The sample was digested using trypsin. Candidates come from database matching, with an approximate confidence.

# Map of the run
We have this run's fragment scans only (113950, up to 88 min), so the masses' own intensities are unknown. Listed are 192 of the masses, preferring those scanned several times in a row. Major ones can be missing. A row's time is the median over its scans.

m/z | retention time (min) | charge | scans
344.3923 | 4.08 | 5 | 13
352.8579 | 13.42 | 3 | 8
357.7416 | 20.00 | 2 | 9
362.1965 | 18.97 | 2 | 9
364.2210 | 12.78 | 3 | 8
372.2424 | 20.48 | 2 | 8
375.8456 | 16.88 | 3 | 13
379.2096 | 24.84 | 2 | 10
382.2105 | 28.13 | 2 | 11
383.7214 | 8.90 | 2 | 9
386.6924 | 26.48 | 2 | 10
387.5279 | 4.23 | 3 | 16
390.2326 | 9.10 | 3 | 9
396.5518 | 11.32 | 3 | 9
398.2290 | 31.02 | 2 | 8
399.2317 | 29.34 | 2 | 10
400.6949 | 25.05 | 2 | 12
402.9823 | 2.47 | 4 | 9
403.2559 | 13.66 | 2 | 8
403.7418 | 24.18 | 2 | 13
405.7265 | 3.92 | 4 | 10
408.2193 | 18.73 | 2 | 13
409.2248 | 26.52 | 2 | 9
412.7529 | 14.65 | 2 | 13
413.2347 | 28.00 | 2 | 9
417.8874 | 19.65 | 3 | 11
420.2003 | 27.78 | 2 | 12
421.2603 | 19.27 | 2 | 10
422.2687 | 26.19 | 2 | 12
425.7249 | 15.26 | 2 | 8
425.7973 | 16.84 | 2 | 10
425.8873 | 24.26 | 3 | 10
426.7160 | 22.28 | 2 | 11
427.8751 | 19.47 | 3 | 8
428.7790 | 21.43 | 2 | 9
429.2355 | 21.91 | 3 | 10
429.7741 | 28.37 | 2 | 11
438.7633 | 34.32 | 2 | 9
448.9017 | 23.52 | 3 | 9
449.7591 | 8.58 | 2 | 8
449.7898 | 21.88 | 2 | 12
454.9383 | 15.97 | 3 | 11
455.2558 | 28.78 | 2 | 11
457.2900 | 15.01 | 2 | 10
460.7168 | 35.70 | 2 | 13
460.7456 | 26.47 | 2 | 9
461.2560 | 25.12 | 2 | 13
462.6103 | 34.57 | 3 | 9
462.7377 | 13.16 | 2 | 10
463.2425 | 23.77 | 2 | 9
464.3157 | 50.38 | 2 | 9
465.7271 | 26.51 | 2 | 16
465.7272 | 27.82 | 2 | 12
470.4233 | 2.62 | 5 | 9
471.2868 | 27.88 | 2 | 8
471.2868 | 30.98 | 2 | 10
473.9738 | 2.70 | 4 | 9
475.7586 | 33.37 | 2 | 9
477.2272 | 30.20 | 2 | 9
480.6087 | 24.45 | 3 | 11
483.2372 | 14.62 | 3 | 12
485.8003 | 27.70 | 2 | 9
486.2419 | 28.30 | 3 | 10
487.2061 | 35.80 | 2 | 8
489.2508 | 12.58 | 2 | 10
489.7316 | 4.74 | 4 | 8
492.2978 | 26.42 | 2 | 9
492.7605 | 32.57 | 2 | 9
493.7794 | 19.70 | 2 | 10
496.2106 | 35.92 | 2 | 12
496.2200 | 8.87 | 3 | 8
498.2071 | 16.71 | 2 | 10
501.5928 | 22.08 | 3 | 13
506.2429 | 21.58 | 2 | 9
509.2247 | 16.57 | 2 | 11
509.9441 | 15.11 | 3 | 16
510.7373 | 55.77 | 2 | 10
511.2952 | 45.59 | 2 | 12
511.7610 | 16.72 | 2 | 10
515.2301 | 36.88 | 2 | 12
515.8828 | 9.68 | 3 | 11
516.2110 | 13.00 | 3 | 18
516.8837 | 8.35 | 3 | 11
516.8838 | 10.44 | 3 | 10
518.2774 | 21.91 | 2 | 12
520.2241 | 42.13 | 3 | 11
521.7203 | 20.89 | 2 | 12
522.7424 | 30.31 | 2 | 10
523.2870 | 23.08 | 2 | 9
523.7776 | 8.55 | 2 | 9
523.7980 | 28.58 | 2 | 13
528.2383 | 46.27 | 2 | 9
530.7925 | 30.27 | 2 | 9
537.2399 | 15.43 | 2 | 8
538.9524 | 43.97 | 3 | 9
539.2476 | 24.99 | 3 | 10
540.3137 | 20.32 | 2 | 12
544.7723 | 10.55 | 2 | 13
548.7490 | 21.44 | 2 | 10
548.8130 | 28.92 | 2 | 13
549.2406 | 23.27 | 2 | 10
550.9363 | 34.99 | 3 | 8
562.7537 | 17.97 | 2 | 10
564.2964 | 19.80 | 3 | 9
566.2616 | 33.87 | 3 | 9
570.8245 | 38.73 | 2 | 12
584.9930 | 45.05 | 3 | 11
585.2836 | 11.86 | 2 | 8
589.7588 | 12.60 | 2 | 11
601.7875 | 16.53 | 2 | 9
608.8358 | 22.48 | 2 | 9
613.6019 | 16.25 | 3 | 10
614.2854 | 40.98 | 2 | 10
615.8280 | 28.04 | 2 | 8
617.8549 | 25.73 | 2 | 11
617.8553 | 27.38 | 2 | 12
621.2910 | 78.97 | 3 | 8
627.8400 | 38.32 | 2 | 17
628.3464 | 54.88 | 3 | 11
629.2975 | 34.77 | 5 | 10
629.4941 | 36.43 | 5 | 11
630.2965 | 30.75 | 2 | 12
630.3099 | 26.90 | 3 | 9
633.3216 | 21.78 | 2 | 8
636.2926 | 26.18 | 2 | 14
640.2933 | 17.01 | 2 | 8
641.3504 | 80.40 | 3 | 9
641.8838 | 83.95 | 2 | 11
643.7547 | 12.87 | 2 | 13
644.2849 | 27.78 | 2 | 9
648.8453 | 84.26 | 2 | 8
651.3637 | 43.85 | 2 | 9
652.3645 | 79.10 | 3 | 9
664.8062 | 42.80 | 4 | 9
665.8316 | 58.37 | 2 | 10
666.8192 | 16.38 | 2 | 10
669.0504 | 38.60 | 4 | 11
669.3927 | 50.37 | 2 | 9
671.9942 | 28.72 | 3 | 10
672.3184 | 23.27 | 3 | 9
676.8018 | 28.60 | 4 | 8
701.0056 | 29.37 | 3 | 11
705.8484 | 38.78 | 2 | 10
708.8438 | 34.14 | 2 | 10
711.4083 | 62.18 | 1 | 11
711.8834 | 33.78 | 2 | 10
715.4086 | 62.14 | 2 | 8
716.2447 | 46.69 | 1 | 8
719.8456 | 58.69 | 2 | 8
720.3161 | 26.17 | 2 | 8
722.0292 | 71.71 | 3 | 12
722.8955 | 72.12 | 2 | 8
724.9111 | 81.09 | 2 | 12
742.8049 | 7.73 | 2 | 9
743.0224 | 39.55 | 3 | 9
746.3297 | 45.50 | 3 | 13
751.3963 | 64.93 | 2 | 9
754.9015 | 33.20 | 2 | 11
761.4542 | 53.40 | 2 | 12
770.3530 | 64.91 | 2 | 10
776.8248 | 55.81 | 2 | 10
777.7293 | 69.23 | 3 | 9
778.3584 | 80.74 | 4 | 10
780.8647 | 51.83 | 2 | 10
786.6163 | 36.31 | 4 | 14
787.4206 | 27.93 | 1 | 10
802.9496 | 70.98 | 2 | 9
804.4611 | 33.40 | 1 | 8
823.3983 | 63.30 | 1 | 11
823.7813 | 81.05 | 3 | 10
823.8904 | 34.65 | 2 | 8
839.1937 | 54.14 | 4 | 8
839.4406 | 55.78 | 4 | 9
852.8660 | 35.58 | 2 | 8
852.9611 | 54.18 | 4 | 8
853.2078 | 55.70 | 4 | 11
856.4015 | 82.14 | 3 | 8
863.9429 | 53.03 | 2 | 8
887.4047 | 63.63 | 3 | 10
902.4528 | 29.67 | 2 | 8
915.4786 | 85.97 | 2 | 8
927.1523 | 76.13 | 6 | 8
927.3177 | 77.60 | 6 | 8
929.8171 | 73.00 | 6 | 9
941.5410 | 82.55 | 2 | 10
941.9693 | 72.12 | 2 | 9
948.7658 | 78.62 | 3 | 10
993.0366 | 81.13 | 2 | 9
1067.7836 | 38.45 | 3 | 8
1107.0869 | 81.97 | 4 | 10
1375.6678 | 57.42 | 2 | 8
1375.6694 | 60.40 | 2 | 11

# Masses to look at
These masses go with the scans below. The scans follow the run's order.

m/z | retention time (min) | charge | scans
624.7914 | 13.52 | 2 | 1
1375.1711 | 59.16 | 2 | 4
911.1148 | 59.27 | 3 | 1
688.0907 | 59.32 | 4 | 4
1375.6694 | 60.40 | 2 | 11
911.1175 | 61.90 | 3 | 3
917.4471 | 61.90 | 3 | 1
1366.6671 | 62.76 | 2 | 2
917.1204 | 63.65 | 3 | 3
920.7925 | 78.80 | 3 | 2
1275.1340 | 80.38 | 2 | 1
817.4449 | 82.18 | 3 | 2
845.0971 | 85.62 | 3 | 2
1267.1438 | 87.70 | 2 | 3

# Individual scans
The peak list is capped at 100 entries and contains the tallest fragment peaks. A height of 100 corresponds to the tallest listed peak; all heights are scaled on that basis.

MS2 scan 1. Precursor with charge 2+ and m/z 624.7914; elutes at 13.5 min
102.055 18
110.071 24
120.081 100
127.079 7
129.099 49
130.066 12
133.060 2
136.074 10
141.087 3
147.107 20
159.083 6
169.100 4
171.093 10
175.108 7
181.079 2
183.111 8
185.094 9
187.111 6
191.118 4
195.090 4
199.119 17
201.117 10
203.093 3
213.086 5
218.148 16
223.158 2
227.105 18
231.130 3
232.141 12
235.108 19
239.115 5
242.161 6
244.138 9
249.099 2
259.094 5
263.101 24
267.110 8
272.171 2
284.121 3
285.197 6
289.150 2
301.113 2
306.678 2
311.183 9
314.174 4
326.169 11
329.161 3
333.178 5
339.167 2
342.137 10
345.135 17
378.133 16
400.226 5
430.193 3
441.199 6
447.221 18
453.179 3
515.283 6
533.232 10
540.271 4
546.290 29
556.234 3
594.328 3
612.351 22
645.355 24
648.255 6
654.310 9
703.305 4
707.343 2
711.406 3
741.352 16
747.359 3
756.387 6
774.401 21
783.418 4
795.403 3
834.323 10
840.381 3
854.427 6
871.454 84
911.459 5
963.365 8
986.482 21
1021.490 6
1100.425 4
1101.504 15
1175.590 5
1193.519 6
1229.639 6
Fragment ions:
218.148,y2
333.178,y3
447.221,y4
546.290,y5
645.355,y6
774.401,y7
871.454,y8
986.482,y9
1101.504,y10
263.101,b2
378.133,b3
703.305,b6
430.193,y4-NH3
314.174,y6-H2O++
756.387,y7-H2O
854.427,y8-NH3
235.108,a2
185.094,int(DP-CO)
213.086,int(DP)
227.105,int(PE)
301.113,int(NDA)
441.199,int(DPEV)
654.310,int(PEVVND)
102.055,imm. E
120.081,imm. F
Putative peptide: FDDPEVVNDAK - 0.99

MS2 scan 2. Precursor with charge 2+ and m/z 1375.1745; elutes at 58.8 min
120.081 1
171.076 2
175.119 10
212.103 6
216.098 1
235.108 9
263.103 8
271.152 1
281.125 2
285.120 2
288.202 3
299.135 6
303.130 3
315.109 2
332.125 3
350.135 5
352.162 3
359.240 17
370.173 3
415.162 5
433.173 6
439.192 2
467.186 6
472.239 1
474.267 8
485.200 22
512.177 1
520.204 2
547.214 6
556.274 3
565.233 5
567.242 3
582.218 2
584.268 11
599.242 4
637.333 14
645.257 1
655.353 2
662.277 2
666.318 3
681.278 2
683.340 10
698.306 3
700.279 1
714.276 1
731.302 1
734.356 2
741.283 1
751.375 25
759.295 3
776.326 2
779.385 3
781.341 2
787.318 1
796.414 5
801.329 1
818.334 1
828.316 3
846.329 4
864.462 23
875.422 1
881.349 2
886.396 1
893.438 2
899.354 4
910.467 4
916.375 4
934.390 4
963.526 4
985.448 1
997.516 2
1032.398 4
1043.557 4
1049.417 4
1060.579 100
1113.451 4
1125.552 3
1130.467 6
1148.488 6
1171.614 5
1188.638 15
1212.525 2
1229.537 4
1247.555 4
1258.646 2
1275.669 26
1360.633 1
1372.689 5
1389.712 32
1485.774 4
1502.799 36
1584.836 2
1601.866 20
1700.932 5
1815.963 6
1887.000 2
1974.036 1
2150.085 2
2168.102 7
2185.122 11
Fragment ions:
175.119,y1
288.202,y2
359.240,y3
474.267,y4
637.333,y5
751.375,y6
864.462,y7
963.526,y8
1060.579,y9
1188.638,y10
1275.669,y11
1389.712,y12
1502.799,y13
1601.866,y14
1700.932,y15
1815.963,y16
1887.000,y17
1974.036,y18
2185.122,y20
263.103,b2
350.135,b3
662.277,b6
776.326,b7
934.390,b9
1049.417,b10
1148.488,b11
1247.555,b12
1360.633,b13
1043.557,y9-NH3
1171.614,y10-NH3
1258.646,y11-NH3
1372.689,y12-NH3
1485.774,y13-NH3
1584.836,y14-NH3
2168.102,y20-NH3
332.125,b3-H2O
433.173,b4-H2O
547.214,b5-H2O
645.257,b6-NH3
759.295,b7-NH3
846.329,b8-NH3
916.375,b9-H2O
1032.398,b10-NH3
1130.467,b11-H2O
1229.537,b12-H2O
235.108,a2
212.103,int(NP)
216.098,int(TN)
281.125,int(PNS-H2O)
285.120,int(STN-H2O)
299.135,int(PNS)
303.130,int(STN)
370.173,int(PNSA)
485.200,int(PNSAD)
584.268,int(PNSADV)
120.081,imm. F
Putative peptide: DFSTNPNSADVVLNSQPVLNYDALR - 0.99

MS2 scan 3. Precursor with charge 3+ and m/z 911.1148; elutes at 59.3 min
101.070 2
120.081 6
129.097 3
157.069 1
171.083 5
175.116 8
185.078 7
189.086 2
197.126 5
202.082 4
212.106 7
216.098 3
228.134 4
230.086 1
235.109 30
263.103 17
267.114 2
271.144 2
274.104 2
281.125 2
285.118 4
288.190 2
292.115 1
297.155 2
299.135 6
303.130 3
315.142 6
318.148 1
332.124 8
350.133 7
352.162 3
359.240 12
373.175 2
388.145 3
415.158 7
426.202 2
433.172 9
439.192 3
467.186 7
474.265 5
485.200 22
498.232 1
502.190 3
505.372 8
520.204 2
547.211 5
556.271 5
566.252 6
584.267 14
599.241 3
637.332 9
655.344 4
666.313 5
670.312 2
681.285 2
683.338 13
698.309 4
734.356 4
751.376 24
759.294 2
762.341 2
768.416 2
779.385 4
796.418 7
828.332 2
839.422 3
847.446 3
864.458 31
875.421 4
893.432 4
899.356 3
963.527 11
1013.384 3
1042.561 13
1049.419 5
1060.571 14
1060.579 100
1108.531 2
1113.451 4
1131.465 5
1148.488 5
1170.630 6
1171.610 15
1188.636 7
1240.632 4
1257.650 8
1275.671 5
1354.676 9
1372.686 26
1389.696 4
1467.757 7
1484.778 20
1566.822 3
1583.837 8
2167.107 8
Fragment ions: none
Putative peptide: unassigned

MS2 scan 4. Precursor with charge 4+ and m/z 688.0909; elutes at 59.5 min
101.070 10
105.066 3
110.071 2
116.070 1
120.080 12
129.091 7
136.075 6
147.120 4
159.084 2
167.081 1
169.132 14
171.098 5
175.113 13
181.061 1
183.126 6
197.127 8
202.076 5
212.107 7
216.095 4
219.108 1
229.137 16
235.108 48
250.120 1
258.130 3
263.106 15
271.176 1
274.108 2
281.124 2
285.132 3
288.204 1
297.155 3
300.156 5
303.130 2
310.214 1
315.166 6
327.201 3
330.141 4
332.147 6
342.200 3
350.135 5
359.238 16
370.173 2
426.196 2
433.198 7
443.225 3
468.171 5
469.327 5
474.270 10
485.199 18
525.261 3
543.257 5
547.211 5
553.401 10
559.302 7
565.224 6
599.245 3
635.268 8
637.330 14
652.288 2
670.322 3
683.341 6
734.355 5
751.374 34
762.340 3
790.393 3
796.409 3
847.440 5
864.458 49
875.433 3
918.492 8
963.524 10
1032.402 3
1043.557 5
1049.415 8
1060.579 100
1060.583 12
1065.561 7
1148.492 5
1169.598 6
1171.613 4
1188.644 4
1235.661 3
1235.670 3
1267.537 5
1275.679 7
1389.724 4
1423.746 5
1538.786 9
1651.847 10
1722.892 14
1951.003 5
The same neutral mass as scan 2, in a different charge state. Shared peaks include that scan's y5, y6, y7, y8, y9, y10, y11 and y12.
Fragment ions:
288.204,y2
359.238,y3
474.270,y4
637.330,y5
751.374,y6
864.458,y7
963.524,y8
1060.579,y9
1188.644,y10
1275.679,y11
1389.724,y12
263.106,b2
350.135,b3
565.224,b5
1049.415,b10
1148.492,b11
271.176,y2-NH3
734.355,y6-NH3
847.440,y7-NH3
1043.557,y9-NH3
1171.613,y10-NH3
547.211,b5-H2O
1032.402,b10-NH3
235.108,a2
169.132,int(PV-CO)
197.127,int(PV)
297.155,int(LNS-H2O)
300.156,int(DAL)
303.130,int(STN)
310.214,int(PVL)
315.166,int(LNS)
327.201,int(VLN)
330.141,int(NSQ)
370.173,int(PNSA)
443.225,int(LNSQ)
485.199,int(PNSAD)
101.070,imm. Q
120.080,imm. F
136.075,imm. Y
Putative peptide: DFSTNPNSADVVLNSQPVLNYDALR - 0.99
Another precursor seems to contribute: IDIAIDSTGIFKELDSAQK, charge 3, m/z 688.70; its peaks: b3 342.200, y7 790.393, y8 918.492, y9 1065.561, y11 1235.661, y13 1423.746, y15 1651.847, y16 1722.892, y18 1951.003

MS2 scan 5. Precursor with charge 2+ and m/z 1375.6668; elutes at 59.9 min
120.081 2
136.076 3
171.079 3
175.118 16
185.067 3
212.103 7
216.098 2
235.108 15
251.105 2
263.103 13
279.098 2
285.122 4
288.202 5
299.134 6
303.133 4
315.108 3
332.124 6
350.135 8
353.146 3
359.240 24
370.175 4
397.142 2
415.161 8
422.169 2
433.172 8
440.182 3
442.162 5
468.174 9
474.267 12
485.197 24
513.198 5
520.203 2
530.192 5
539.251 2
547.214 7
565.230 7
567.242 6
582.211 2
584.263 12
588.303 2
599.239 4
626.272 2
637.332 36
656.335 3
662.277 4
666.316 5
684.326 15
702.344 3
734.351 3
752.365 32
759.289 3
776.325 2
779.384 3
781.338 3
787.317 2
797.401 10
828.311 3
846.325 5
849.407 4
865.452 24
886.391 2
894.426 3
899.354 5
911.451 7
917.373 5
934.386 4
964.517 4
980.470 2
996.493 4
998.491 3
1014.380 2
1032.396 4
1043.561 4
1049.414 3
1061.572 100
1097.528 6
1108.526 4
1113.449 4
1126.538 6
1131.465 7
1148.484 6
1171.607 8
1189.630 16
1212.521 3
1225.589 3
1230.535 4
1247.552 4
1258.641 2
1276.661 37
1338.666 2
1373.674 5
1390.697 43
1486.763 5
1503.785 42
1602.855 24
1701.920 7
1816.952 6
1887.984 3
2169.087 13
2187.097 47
Against scan 4, this peptide measures about 0.98 Da heavier. Shared peaks include scan 4's b3, b5, b10, b11, y2, y3, y4 and y5. Shifted by that mass: that scan's y6 to 752.365, y7 to 865.452, y8 to 964.517, y9 to 1061.572, y10 to 1189.630.
Fragment ions:
175.118,y1
288.202,y2
359.240,y3
474.267,y4
637.332,y5
752.365,y6
865.452,y7
964.517,y8
1061.572,y9
1189.630,y10
1276.661,y11
1390.697,y12
1503.785,y13
1602.855,y14
1701.920,y15
1816.952,y16
1887.984,y17
263.103,b2
350.135,b3
565.230,b5
662.277,b6
776.325,b7
934.386,b9
1049.414,b10
1148.484,b11
1247.552,b12
734.351,y6-H2O
1043.561,y9-H2O
1171.607,y10-H2O
1258.641,y11-H2O
1373.674,y12-NH3
1486.763,y13-NH3
2169.087,y20-NH3
332.124,b3-H2O
433.172,b4-H2O
547.214,b5-H2O
759.289,b7-NH3
846.325,b8-NH3
917.373,b9-NH3
1032.396,b10-NH3
1131.465,b11-NH3
1230.535,b12-NH3
235.108,a2
212.103,int(NP)
216.098,int(TN)
251.105,int(N(deam)Y-CO)
279.098,int(N(deam)Y)
285.122,int(STN-H2O)
299.134,int(PNS)
303.133,int(STN)
370.175,int(PNSA)
485.197,int(PNSAD)
588.303,int(PVLN(deam)Y)
120.081,imm. F
136.076,imm. Y
Putative peptide: DFSTNPNSADVVLNSQPVLN(deam)YDALR - 0.99

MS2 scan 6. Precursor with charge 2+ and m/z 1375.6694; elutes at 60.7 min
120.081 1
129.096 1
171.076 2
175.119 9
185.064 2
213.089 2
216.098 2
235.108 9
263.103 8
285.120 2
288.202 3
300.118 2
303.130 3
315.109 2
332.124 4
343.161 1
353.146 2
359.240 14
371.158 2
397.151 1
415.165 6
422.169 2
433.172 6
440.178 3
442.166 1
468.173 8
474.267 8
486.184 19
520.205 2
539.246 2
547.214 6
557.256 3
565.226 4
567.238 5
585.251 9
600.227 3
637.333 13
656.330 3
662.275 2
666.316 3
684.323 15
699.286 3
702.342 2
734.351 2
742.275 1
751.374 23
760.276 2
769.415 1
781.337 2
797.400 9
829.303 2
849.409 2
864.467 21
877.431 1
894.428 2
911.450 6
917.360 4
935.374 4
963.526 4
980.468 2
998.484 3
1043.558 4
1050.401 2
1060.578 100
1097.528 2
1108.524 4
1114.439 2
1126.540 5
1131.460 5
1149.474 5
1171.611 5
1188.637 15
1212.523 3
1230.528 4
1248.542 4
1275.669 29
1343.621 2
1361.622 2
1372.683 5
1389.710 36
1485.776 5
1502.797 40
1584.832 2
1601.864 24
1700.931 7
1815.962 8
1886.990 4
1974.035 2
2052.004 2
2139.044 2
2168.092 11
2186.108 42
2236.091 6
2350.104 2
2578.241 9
The same precursor as scan 5. A modification may sit on another residue here, which would move the fragments between the two sites. Shared peaks include scan 5's b2, b5, b6, y1, y2, y3, y4 and y5.
Fragment ions:
175.119,y1
288.202,y2
359.240,y3
474.267,y4
637.333,y5
751.374,y6
963.526,y8
1060.578,y9
1188.637,y10
1275.669,y11
1389.710,y12
1502.797,y13
1601.864,y14
1700.931,y15
1815.962,y16
1886.990,y17
1974.035,y18
2186.108,y20
263.103,b2
565.226,b5
662.275,b6
935.374,b9
1050.401,b10
1149.474,b11
1248.542,b12
1361.622,b13
734.351,y6-NH3
1043.558,y9-NH3
1171.611,y10-NH3
1372.683,y12-NH3
1485.776,y13-NH3
1584.832,y14-NH3
2168.092,y20-H2O
332.124,b3-H2O
433.172,b4-H2O
547.214,b5-H2O
760.276,b7-NH3
917.360,b9-H2O
1131.460,b11-H2O
1230.528,b12-H2O
1343.621,b13-H2O
235.108,a2
213.089,int(PN(deam))
216.098,int(TN)
285.120,int(STN-H2O)
300.118,int(PN(deam)S)
303.130,int(STN)
371.158,int(PN(deam)SA)
486.184,int(PN(deam)SAD)
585.251,int(PN(deam)SADV)
702.342,int(PVLNYD)
120.081,imm. F
Putative peptide: DFSTNPN(deam)SADVVLNSQPVLNYDALR - 0.98

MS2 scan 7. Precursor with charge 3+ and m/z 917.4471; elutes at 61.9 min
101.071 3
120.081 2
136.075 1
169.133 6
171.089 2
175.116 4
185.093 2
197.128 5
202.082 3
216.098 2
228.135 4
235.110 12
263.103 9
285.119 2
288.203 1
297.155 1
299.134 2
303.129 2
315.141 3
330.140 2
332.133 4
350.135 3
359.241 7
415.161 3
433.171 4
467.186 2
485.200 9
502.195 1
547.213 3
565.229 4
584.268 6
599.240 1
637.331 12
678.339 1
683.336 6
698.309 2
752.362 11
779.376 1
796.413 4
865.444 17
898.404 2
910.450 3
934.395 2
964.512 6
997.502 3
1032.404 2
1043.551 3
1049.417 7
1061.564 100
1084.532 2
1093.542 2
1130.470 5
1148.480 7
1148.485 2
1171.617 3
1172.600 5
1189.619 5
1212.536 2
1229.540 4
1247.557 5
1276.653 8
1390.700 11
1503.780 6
The same neutral mass as scan 5, in a different charge state, but 2 min later. Recurring here: scan 5's y6, y7, y8, y9, y10, y11, y12 and y13.
Fragment ions:
288.203,y2
359.241,y3
637.331,y5
752.362,y6
865.444,y7
964.512,y8
1061.564,y9
1189.619,y10
1276.653,y11
1390.700,y12
1503.780,y13
263.103,b2
350.135,b3
565.229,b5
934.395,b9
1049.417,b10
1148.485,b11
1247.557,b12
1043.551,y9-H2O
1171.617,y10-H2O
1172.600,y10-NH3
433.171,b4-H2O
547.213,b5-H2O
1130.470,b11-H2O
1229.540,b12-H2O
235.110,a2
169.133,int(PV-CO)
197.128,int(PV)
202.082,int(NS)
216.098,int(TN)
228.135,int(LN)
285.119,int(STN-H2O)
299.134,int(PNS)
303.129,int(STN)
330.140,int(NSQ)
485.200,int(PNSAD)
584.268,int(PNSADV)
101.071,imm. Q
120.081,imm. F
136.075,imm. Y
Putative peptide: DFSTNPNSADVVLNSQPVLN(deam)YDALR - 0.99

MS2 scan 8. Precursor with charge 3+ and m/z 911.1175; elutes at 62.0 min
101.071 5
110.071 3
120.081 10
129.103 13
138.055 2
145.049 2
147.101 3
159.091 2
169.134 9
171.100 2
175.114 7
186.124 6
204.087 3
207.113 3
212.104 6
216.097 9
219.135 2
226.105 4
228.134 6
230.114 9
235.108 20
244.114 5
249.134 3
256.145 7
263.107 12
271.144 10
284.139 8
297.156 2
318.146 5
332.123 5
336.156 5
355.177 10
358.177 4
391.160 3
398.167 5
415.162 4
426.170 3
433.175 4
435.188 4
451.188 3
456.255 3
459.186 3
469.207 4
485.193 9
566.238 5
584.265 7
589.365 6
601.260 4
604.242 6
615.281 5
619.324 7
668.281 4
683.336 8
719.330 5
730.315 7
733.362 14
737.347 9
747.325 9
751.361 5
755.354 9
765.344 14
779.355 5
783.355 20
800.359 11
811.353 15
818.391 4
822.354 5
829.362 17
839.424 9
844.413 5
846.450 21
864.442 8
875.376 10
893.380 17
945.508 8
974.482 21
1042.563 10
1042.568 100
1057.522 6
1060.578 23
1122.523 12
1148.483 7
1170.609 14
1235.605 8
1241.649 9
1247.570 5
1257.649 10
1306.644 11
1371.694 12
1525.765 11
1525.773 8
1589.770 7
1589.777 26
Fragment ions: none
Putative peptide: unidentified

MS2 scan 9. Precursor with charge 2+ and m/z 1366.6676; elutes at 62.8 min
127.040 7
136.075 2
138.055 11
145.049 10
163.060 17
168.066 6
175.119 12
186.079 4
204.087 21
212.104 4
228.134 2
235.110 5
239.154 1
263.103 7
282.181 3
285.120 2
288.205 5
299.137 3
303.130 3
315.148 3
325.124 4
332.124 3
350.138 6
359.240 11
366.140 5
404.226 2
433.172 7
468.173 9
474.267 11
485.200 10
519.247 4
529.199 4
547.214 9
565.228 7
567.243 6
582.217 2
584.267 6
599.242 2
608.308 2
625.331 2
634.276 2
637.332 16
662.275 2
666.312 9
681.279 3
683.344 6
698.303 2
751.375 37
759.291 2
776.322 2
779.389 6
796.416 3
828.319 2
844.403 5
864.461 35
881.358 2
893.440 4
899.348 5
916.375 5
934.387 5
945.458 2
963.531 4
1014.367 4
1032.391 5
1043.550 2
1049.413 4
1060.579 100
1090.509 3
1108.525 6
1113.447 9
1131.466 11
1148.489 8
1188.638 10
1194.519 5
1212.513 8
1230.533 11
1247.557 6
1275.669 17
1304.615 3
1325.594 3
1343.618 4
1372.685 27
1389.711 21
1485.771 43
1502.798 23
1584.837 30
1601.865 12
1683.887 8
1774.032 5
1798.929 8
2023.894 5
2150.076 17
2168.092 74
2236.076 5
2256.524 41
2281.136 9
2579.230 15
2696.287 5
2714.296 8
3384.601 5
Fragment ions: none
Putative peptide: no reliable match

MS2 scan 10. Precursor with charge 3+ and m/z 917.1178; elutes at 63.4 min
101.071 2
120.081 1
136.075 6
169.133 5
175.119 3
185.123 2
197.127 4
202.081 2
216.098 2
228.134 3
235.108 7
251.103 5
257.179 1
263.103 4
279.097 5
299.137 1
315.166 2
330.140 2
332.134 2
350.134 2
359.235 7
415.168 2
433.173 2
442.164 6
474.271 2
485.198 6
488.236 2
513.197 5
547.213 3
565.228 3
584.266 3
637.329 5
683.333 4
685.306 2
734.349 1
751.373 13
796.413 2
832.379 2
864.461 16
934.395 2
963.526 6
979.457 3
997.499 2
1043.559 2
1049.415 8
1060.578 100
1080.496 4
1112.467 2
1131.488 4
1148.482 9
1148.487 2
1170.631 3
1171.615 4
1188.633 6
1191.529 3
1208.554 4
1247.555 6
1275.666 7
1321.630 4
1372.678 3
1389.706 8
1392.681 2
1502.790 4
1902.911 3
Same neutral mass as scan 2, at another charge, but 5 min later. The peaks in common include scan 2's y6, y7, y8, y9, y10, y11, y12 and y13.
Fragment ions:
175.119,y1
359.235,y3
474.271,y4
637.329,y5
751.373,y6
864.461,y7
963.526,y8
1060.578,y9
1188.633,y10
1275.666,y11
1389.706,y12
1502.790,y13
263.103,b2
350.134,b3
565.228,b5
934.395,b9
1049.415,b10
1148.487,b11
1247.555,b12
734.349,y6-NH3
1043.559,y9-NH3
1170.631,y10-H2O
1171.615,y10-NH3
1372.678,y12-NH3
433.173,b4-H2O
547.213,b5-H2O
235.108,a2
169.133,int(PV-CO)
197.127,int(PV)
202.081,int(NS)
216.098,int(TN)
228.134,int(LN)
251.103,int(YD-CO)
279.097,int(YD)
299.137,int(PNS)
315.166,int(LNS)
330.140,int(NSQ)
485.198,int(PNSAD)
584.266,int(PNSADV)
101.071,imm. Q
120.081,imm. F
136.075,imm. Y
Putative peptide: DFSTNPNSADVVLNSQPVLNYDALR - 0.99

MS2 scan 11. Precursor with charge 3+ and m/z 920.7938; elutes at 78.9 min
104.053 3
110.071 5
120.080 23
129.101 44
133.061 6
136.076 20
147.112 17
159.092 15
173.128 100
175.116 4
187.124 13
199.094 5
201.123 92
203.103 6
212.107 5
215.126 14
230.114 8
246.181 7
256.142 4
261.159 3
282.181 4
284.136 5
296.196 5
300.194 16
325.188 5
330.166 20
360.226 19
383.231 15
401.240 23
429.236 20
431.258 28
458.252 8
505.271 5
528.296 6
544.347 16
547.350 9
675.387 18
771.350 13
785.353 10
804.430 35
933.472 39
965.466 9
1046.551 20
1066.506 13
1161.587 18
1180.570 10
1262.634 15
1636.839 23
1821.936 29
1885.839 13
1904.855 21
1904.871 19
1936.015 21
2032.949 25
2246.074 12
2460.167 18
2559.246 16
Fragment ions: none
Putative peptide: unidentified

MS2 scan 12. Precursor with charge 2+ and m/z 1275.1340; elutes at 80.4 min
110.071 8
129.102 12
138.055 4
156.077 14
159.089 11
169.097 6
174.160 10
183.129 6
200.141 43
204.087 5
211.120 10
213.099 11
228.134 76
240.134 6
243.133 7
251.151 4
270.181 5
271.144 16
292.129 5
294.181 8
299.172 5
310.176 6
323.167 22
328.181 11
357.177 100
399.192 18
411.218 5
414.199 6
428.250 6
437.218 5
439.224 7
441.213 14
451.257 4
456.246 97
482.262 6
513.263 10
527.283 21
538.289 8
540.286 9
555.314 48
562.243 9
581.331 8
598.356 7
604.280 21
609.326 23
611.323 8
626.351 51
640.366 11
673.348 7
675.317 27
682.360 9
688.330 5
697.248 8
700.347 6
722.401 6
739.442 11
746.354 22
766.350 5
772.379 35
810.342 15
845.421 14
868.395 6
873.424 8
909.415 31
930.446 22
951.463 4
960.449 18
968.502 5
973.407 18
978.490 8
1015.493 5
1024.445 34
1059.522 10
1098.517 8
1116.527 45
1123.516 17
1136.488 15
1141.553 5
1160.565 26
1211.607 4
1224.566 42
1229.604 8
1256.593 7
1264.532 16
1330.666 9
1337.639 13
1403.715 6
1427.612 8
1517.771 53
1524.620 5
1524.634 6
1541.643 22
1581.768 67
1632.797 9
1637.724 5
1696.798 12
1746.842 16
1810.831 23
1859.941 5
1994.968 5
Fragment ions:
294.181,y2
441.213,y3
604.280,y4
675.317,y5
746.354,y6
909.415,y7
1024.445,y8
1123.516,y9
1224.566,y10
1337.639,y11
1581.768,y13
1696.798,y14
1810.831,y15
1994.968,y17
228.134,b2
357.177,b3
456.246,b4
555.314,b5
626.351,b6
739.442,b7
968.502,b9
129.102,y1-H2O
611.323,y5-CH4SO
682.360,y6-CH4SO
845.421,y7-CH4SO
960.449,y8-CH4SO
1059.522,y9-CH4SO
1160.565,y10-CH4SO
1517.771,y13-CH4SO
1632.797,y14-CH4SO
1746.842,y15-CH4SO
439.224,b4-NH3
538.289,b5-NH3
609.326,b6-NH3
722.401,b7-NH3
951.463,b9-NH3
200.141,a2
428.250,a4
598.356,a6
243.133,int(IE)
270.181,int(VVA)
299.172,int(AIN)
414.199,int(AIND)
Putative peptide: NIEVVAINDPFITVDYAAYM(ox)FK - 0.99

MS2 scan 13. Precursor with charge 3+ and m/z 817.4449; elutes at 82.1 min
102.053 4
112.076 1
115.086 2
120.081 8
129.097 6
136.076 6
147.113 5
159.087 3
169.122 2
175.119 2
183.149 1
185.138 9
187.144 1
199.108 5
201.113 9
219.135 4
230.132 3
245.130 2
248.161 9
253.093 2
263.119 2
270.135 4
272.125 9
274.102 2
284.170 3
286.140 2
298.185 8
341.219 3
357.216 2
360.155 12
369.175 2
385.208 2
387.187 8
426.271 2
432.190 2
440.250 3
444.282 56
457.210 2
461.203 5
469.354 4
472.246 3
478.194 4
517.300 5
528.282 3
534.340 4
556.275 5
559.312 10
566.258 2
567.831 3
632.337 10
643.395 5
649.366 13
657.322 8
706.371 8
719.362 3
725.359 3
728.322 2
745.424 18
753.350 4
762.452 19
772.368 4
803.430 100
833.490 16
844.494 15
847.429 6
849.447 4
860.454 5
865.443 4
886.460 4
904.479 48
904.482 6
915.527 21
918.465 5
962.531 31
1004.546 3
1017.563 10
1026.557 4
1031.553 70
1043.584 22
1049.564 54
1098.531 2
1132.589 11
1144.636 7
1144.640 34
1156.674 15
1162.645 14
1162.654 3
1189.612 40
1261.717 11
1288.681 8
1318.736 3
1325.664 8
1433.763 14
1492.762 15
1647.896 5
Fragment ions:
147.113,y1
248.161,y2
444.282,y4
559.312,y5
706.371,y6
803.430,y7
904.479,y8
1017.563,y9
1132.589,y10
1189.612,y11
1288.681,y12
534.340,b5
649.366,b6
762.452,b7
833.490,b8
962.531,b9
1049.564,b10
1162.645,b11
1261.717,b12
1318.736,b13
1433.763,b14
1647.896,b16
426.271,y4-H2O
886.460,y8-H2O
1031.553,b10-H2O
1144.636,b11-H2O
199.108,int(TP)
245.130,int(PF)
253.093,int(HD)
272.125,int(VGD)
286.140,int(GDI)
357.216,int(SLVG)
360.155,int(PFD)
385.208,int(LVGD)
387.187,int(GDIT)
457.210,int(PFDP)
461.203,int(TPFD)
556.275,int(PFDPV)
657.322,int(PFDPVT)
120.081,imm. F
Putative peptide: IALVHDIAESLVGDITPFDPVTK - 0.99
Another precursor seems to contribute: DGTGFLQAVLTGDLAR, charge 2, m/z 817.43; its peaks: y1 175.119, b3 274.102, b5 478.194, y6 632.337, y7 745.424, y8 844.494, y9 915.527, y10 1043.584, y11 1156.674

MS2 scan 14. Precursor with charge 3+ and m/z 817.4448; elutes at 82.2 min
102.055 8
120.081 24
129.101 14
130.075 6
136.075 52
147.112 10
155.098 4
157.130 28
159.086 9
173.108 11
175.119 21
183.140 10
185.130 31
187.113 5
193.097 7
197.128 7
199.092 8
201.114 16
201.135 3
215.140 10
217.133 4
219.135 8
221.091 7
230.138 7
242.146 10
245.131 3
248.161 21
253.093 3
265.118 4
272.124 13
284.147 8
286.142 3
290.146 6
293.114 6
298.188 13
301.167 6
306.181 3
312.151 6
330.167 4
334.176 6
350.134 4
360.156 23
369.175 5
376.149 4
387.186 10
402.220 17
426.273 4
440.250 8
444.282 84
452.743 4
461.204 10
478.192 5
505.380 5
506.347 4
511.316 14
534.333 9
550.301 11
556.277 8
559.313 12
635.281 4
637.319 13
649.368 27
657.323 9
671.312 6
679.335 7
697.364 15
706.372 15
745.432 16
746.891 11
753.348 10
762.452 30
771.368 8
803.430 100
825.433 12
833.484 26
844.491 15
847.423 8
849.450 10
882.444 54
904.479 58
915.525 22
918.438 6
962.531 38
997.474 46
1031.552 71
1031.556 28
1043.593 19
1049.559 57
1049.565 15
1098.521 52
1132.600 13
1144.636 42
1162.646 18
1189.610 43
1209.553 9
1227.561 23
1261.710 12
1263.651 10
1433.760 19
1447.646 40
The same precursor as scan 13 and at about the same time. The peaks in common include that scan's y2, y4, y5, y6, y7, y8, y10 and y11.
Fragment ions:
147.112,y1
248.161,y2
444.282,y4
559.313,y5
706.372,y6
803.430,y7
402.220,y7++
904.479,y8
452.743,y8++
1132.600,y10
1189.610,y11
185.130,b2
649.368,b6
762.452,b7
833.484,b8
962.531,b9
1049.565,b10
1162.646,b11
1261.710,b12
1433.760,b14
129.101,y1-H2O
426.273,y4-H2O
1031.552,b10-H2O
1144.636,b11-H2O
197.128,int(PV)
215.140,int(IT)
217.133,int(PF-CO)
245.131,int(PF)
253.093,int(HD)
272.124,int(VGD)
286.142,int(GDI)
330.167,int(ESL)
360.156,int(PFD)
387.186,int(GDIT)
461.204,int(TPFD)
556.277,int(PFDPV)
657.323,int(PFDPVT)
102.055,imm. E
120.081,imm. F
Putative peptide: IALVHDIAESLVGDITPFDPVTK - 0.99
Another precursor seems to contribute: DGTGFLQAVLTGDLAR, charge 2, m/z 817.43; its peaks: y1 175.119, b5 478.192, y8 844.491, y9 915.525, y10 1043.593

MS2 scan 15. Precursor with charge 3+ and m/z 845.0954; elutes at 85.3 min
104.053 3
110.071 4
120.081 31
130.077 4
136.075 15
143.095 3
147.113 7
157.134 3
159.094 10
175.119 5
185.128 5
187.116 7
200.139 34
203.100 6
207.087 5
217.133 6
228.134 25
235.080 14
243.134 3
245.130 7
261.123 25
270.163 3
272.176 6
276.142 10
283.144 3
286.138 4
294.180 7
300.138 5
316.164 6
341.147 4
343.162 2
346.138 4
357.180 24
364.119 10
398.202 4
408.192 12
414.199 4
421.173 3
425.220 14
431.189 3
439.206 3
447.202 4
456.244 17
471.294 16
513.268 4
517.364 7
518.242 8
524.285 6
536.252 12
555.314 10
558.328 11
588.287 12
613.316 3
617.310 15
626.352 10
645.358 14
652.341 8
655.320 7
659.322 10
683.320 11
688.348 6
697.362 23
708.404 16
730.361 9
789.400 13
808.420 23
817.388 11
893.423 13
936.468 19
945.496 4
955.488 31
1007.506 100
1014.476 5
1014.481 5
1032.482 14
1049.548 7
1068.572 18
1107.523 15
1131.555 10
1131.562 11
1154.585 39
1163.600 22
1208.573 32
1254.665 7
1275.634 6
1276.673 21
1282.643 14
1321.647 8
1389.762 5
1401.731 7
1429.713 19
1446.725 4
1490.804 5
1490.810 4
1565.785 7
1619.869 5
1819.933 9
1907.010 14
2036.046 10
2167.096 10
Against scan 12, the neutral mass is about 15.99 Da lighter. Recurring here: scan 12's b2, b3, b4, b5, b6 and y2. Moved by the same mass: that scan's y3 to 425.220, y4 to 588.287, y5 to 659.322, y6 to 730.361, y7 to 893.423.
Fragment ions:
147.113,y1
294.180,y2
425.220,y3
588.287,y4
659.322,y5
730.361,y6
893.423,y7
1107.523,y9
1208.573,y10
1321.647,y11
1565.785,y13
228.134,b2
357.180,b3
456.244,b4
555.314,b5
626.352,b6
408.192,y3-NH3
286.138,y4-NH3++
200.139,a2
343.162,int(IND)
414.199,int(AIND)
421.173,int(DYAA)
558.328,int(PFITV)
104.053,imm. M
120.081,imm. F
136.075,imm. Y
Putative peptide: NIEVVAINDPFITVDYAAYMFK - 0.99
Another precursor seems to contribute: M(ox)SQMESSIETIINIFHQYSVR, charge 3, m/z 843.74; its peaks: y1 175.119, y4 524.285, y5 652.341, y6 789.400, y7 936.468, y8 1049.548, y9 1163.600, y10 1276.673, y11 1389.762, y12 1490.810, y16 1907.010, y17 2036.046, y18 2167.096

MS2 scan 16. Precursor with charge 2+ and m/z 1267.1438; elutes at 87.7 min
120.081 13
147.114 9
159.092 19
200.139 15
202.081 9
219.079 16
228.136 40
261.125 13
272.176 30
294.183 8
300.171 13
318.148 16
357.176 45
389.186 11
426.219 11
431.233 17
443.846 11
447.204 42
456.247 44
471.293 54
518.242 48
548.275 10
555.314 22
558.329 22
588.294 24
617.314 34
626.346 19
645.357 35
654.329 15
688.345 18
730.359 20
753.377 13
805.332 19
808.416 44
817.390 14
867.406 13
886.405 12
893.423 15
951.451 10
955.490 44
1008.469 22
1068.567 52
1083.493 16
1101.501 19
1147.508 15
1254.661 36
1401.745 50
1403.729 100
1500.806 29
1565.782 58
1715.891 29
The same neutral mass as scan 15, in a different charge state, but 2 min later. Recurring here: that scan's b5, b6, y1, y2, y4, y6, y7 and y13.
Fragment ions:
147.114,y1
294.183,y2
588.294,y4
730.359,y6
893.423,y7
1008.469,y8
1565.782,y13
228.136,b2
357.176,b3
456.247,b4
555.314,b5
626.346,b6
200.139,a2
120.081,imm. F
Putative peptide: NIEVVAINDPFITVDYAAYMFK - 0.99
Another precursor seems to contribute: WIM(ox)AVAESQVFSVLFYSSPNLK, charge 2, m/z 1266.65; its peaks: b2 300.171, y4 471.293, y5 558.329, b5 617.314, y6 645.357, b7 817.390, y8 955.490, y12 1401.745

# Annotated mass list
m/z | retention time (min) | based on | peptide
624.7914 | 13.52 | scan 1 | FDDPEVVNDAK
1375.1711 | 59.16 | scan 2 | DFSTNPNSADVVLNSQPVLNYDALR
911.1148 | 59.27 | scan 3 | unassigned
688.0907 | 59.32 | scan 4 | DFSTNPNSADVVLNSQPVLNYDALR
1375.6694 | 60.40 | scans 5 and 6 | DFSTNPNSADVVLNSQPVLN(deam)YDALR
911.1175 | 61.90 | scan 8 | unassigned
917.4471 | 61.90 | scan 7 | DFSTNPNSADVVLNSQPVLN(deam)YDALR
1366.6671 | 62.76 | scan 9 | unassigned
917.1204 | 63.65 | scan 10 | DFSTNPNSADVVLNSQPVLNYDALR
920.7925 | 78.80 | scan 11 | unassigned
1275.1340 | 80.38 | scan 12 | NIEVVAINDPFITVDYAAYM(ox)FK
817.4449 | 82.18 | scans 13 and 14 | IALVHDIAESLVGDITPFDPVTK
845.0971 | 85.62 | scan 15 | NIEVVAINDPFITVDYAAYMFK
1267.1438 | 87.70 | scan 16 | NIEVVAINDPFITVDYAAYMFK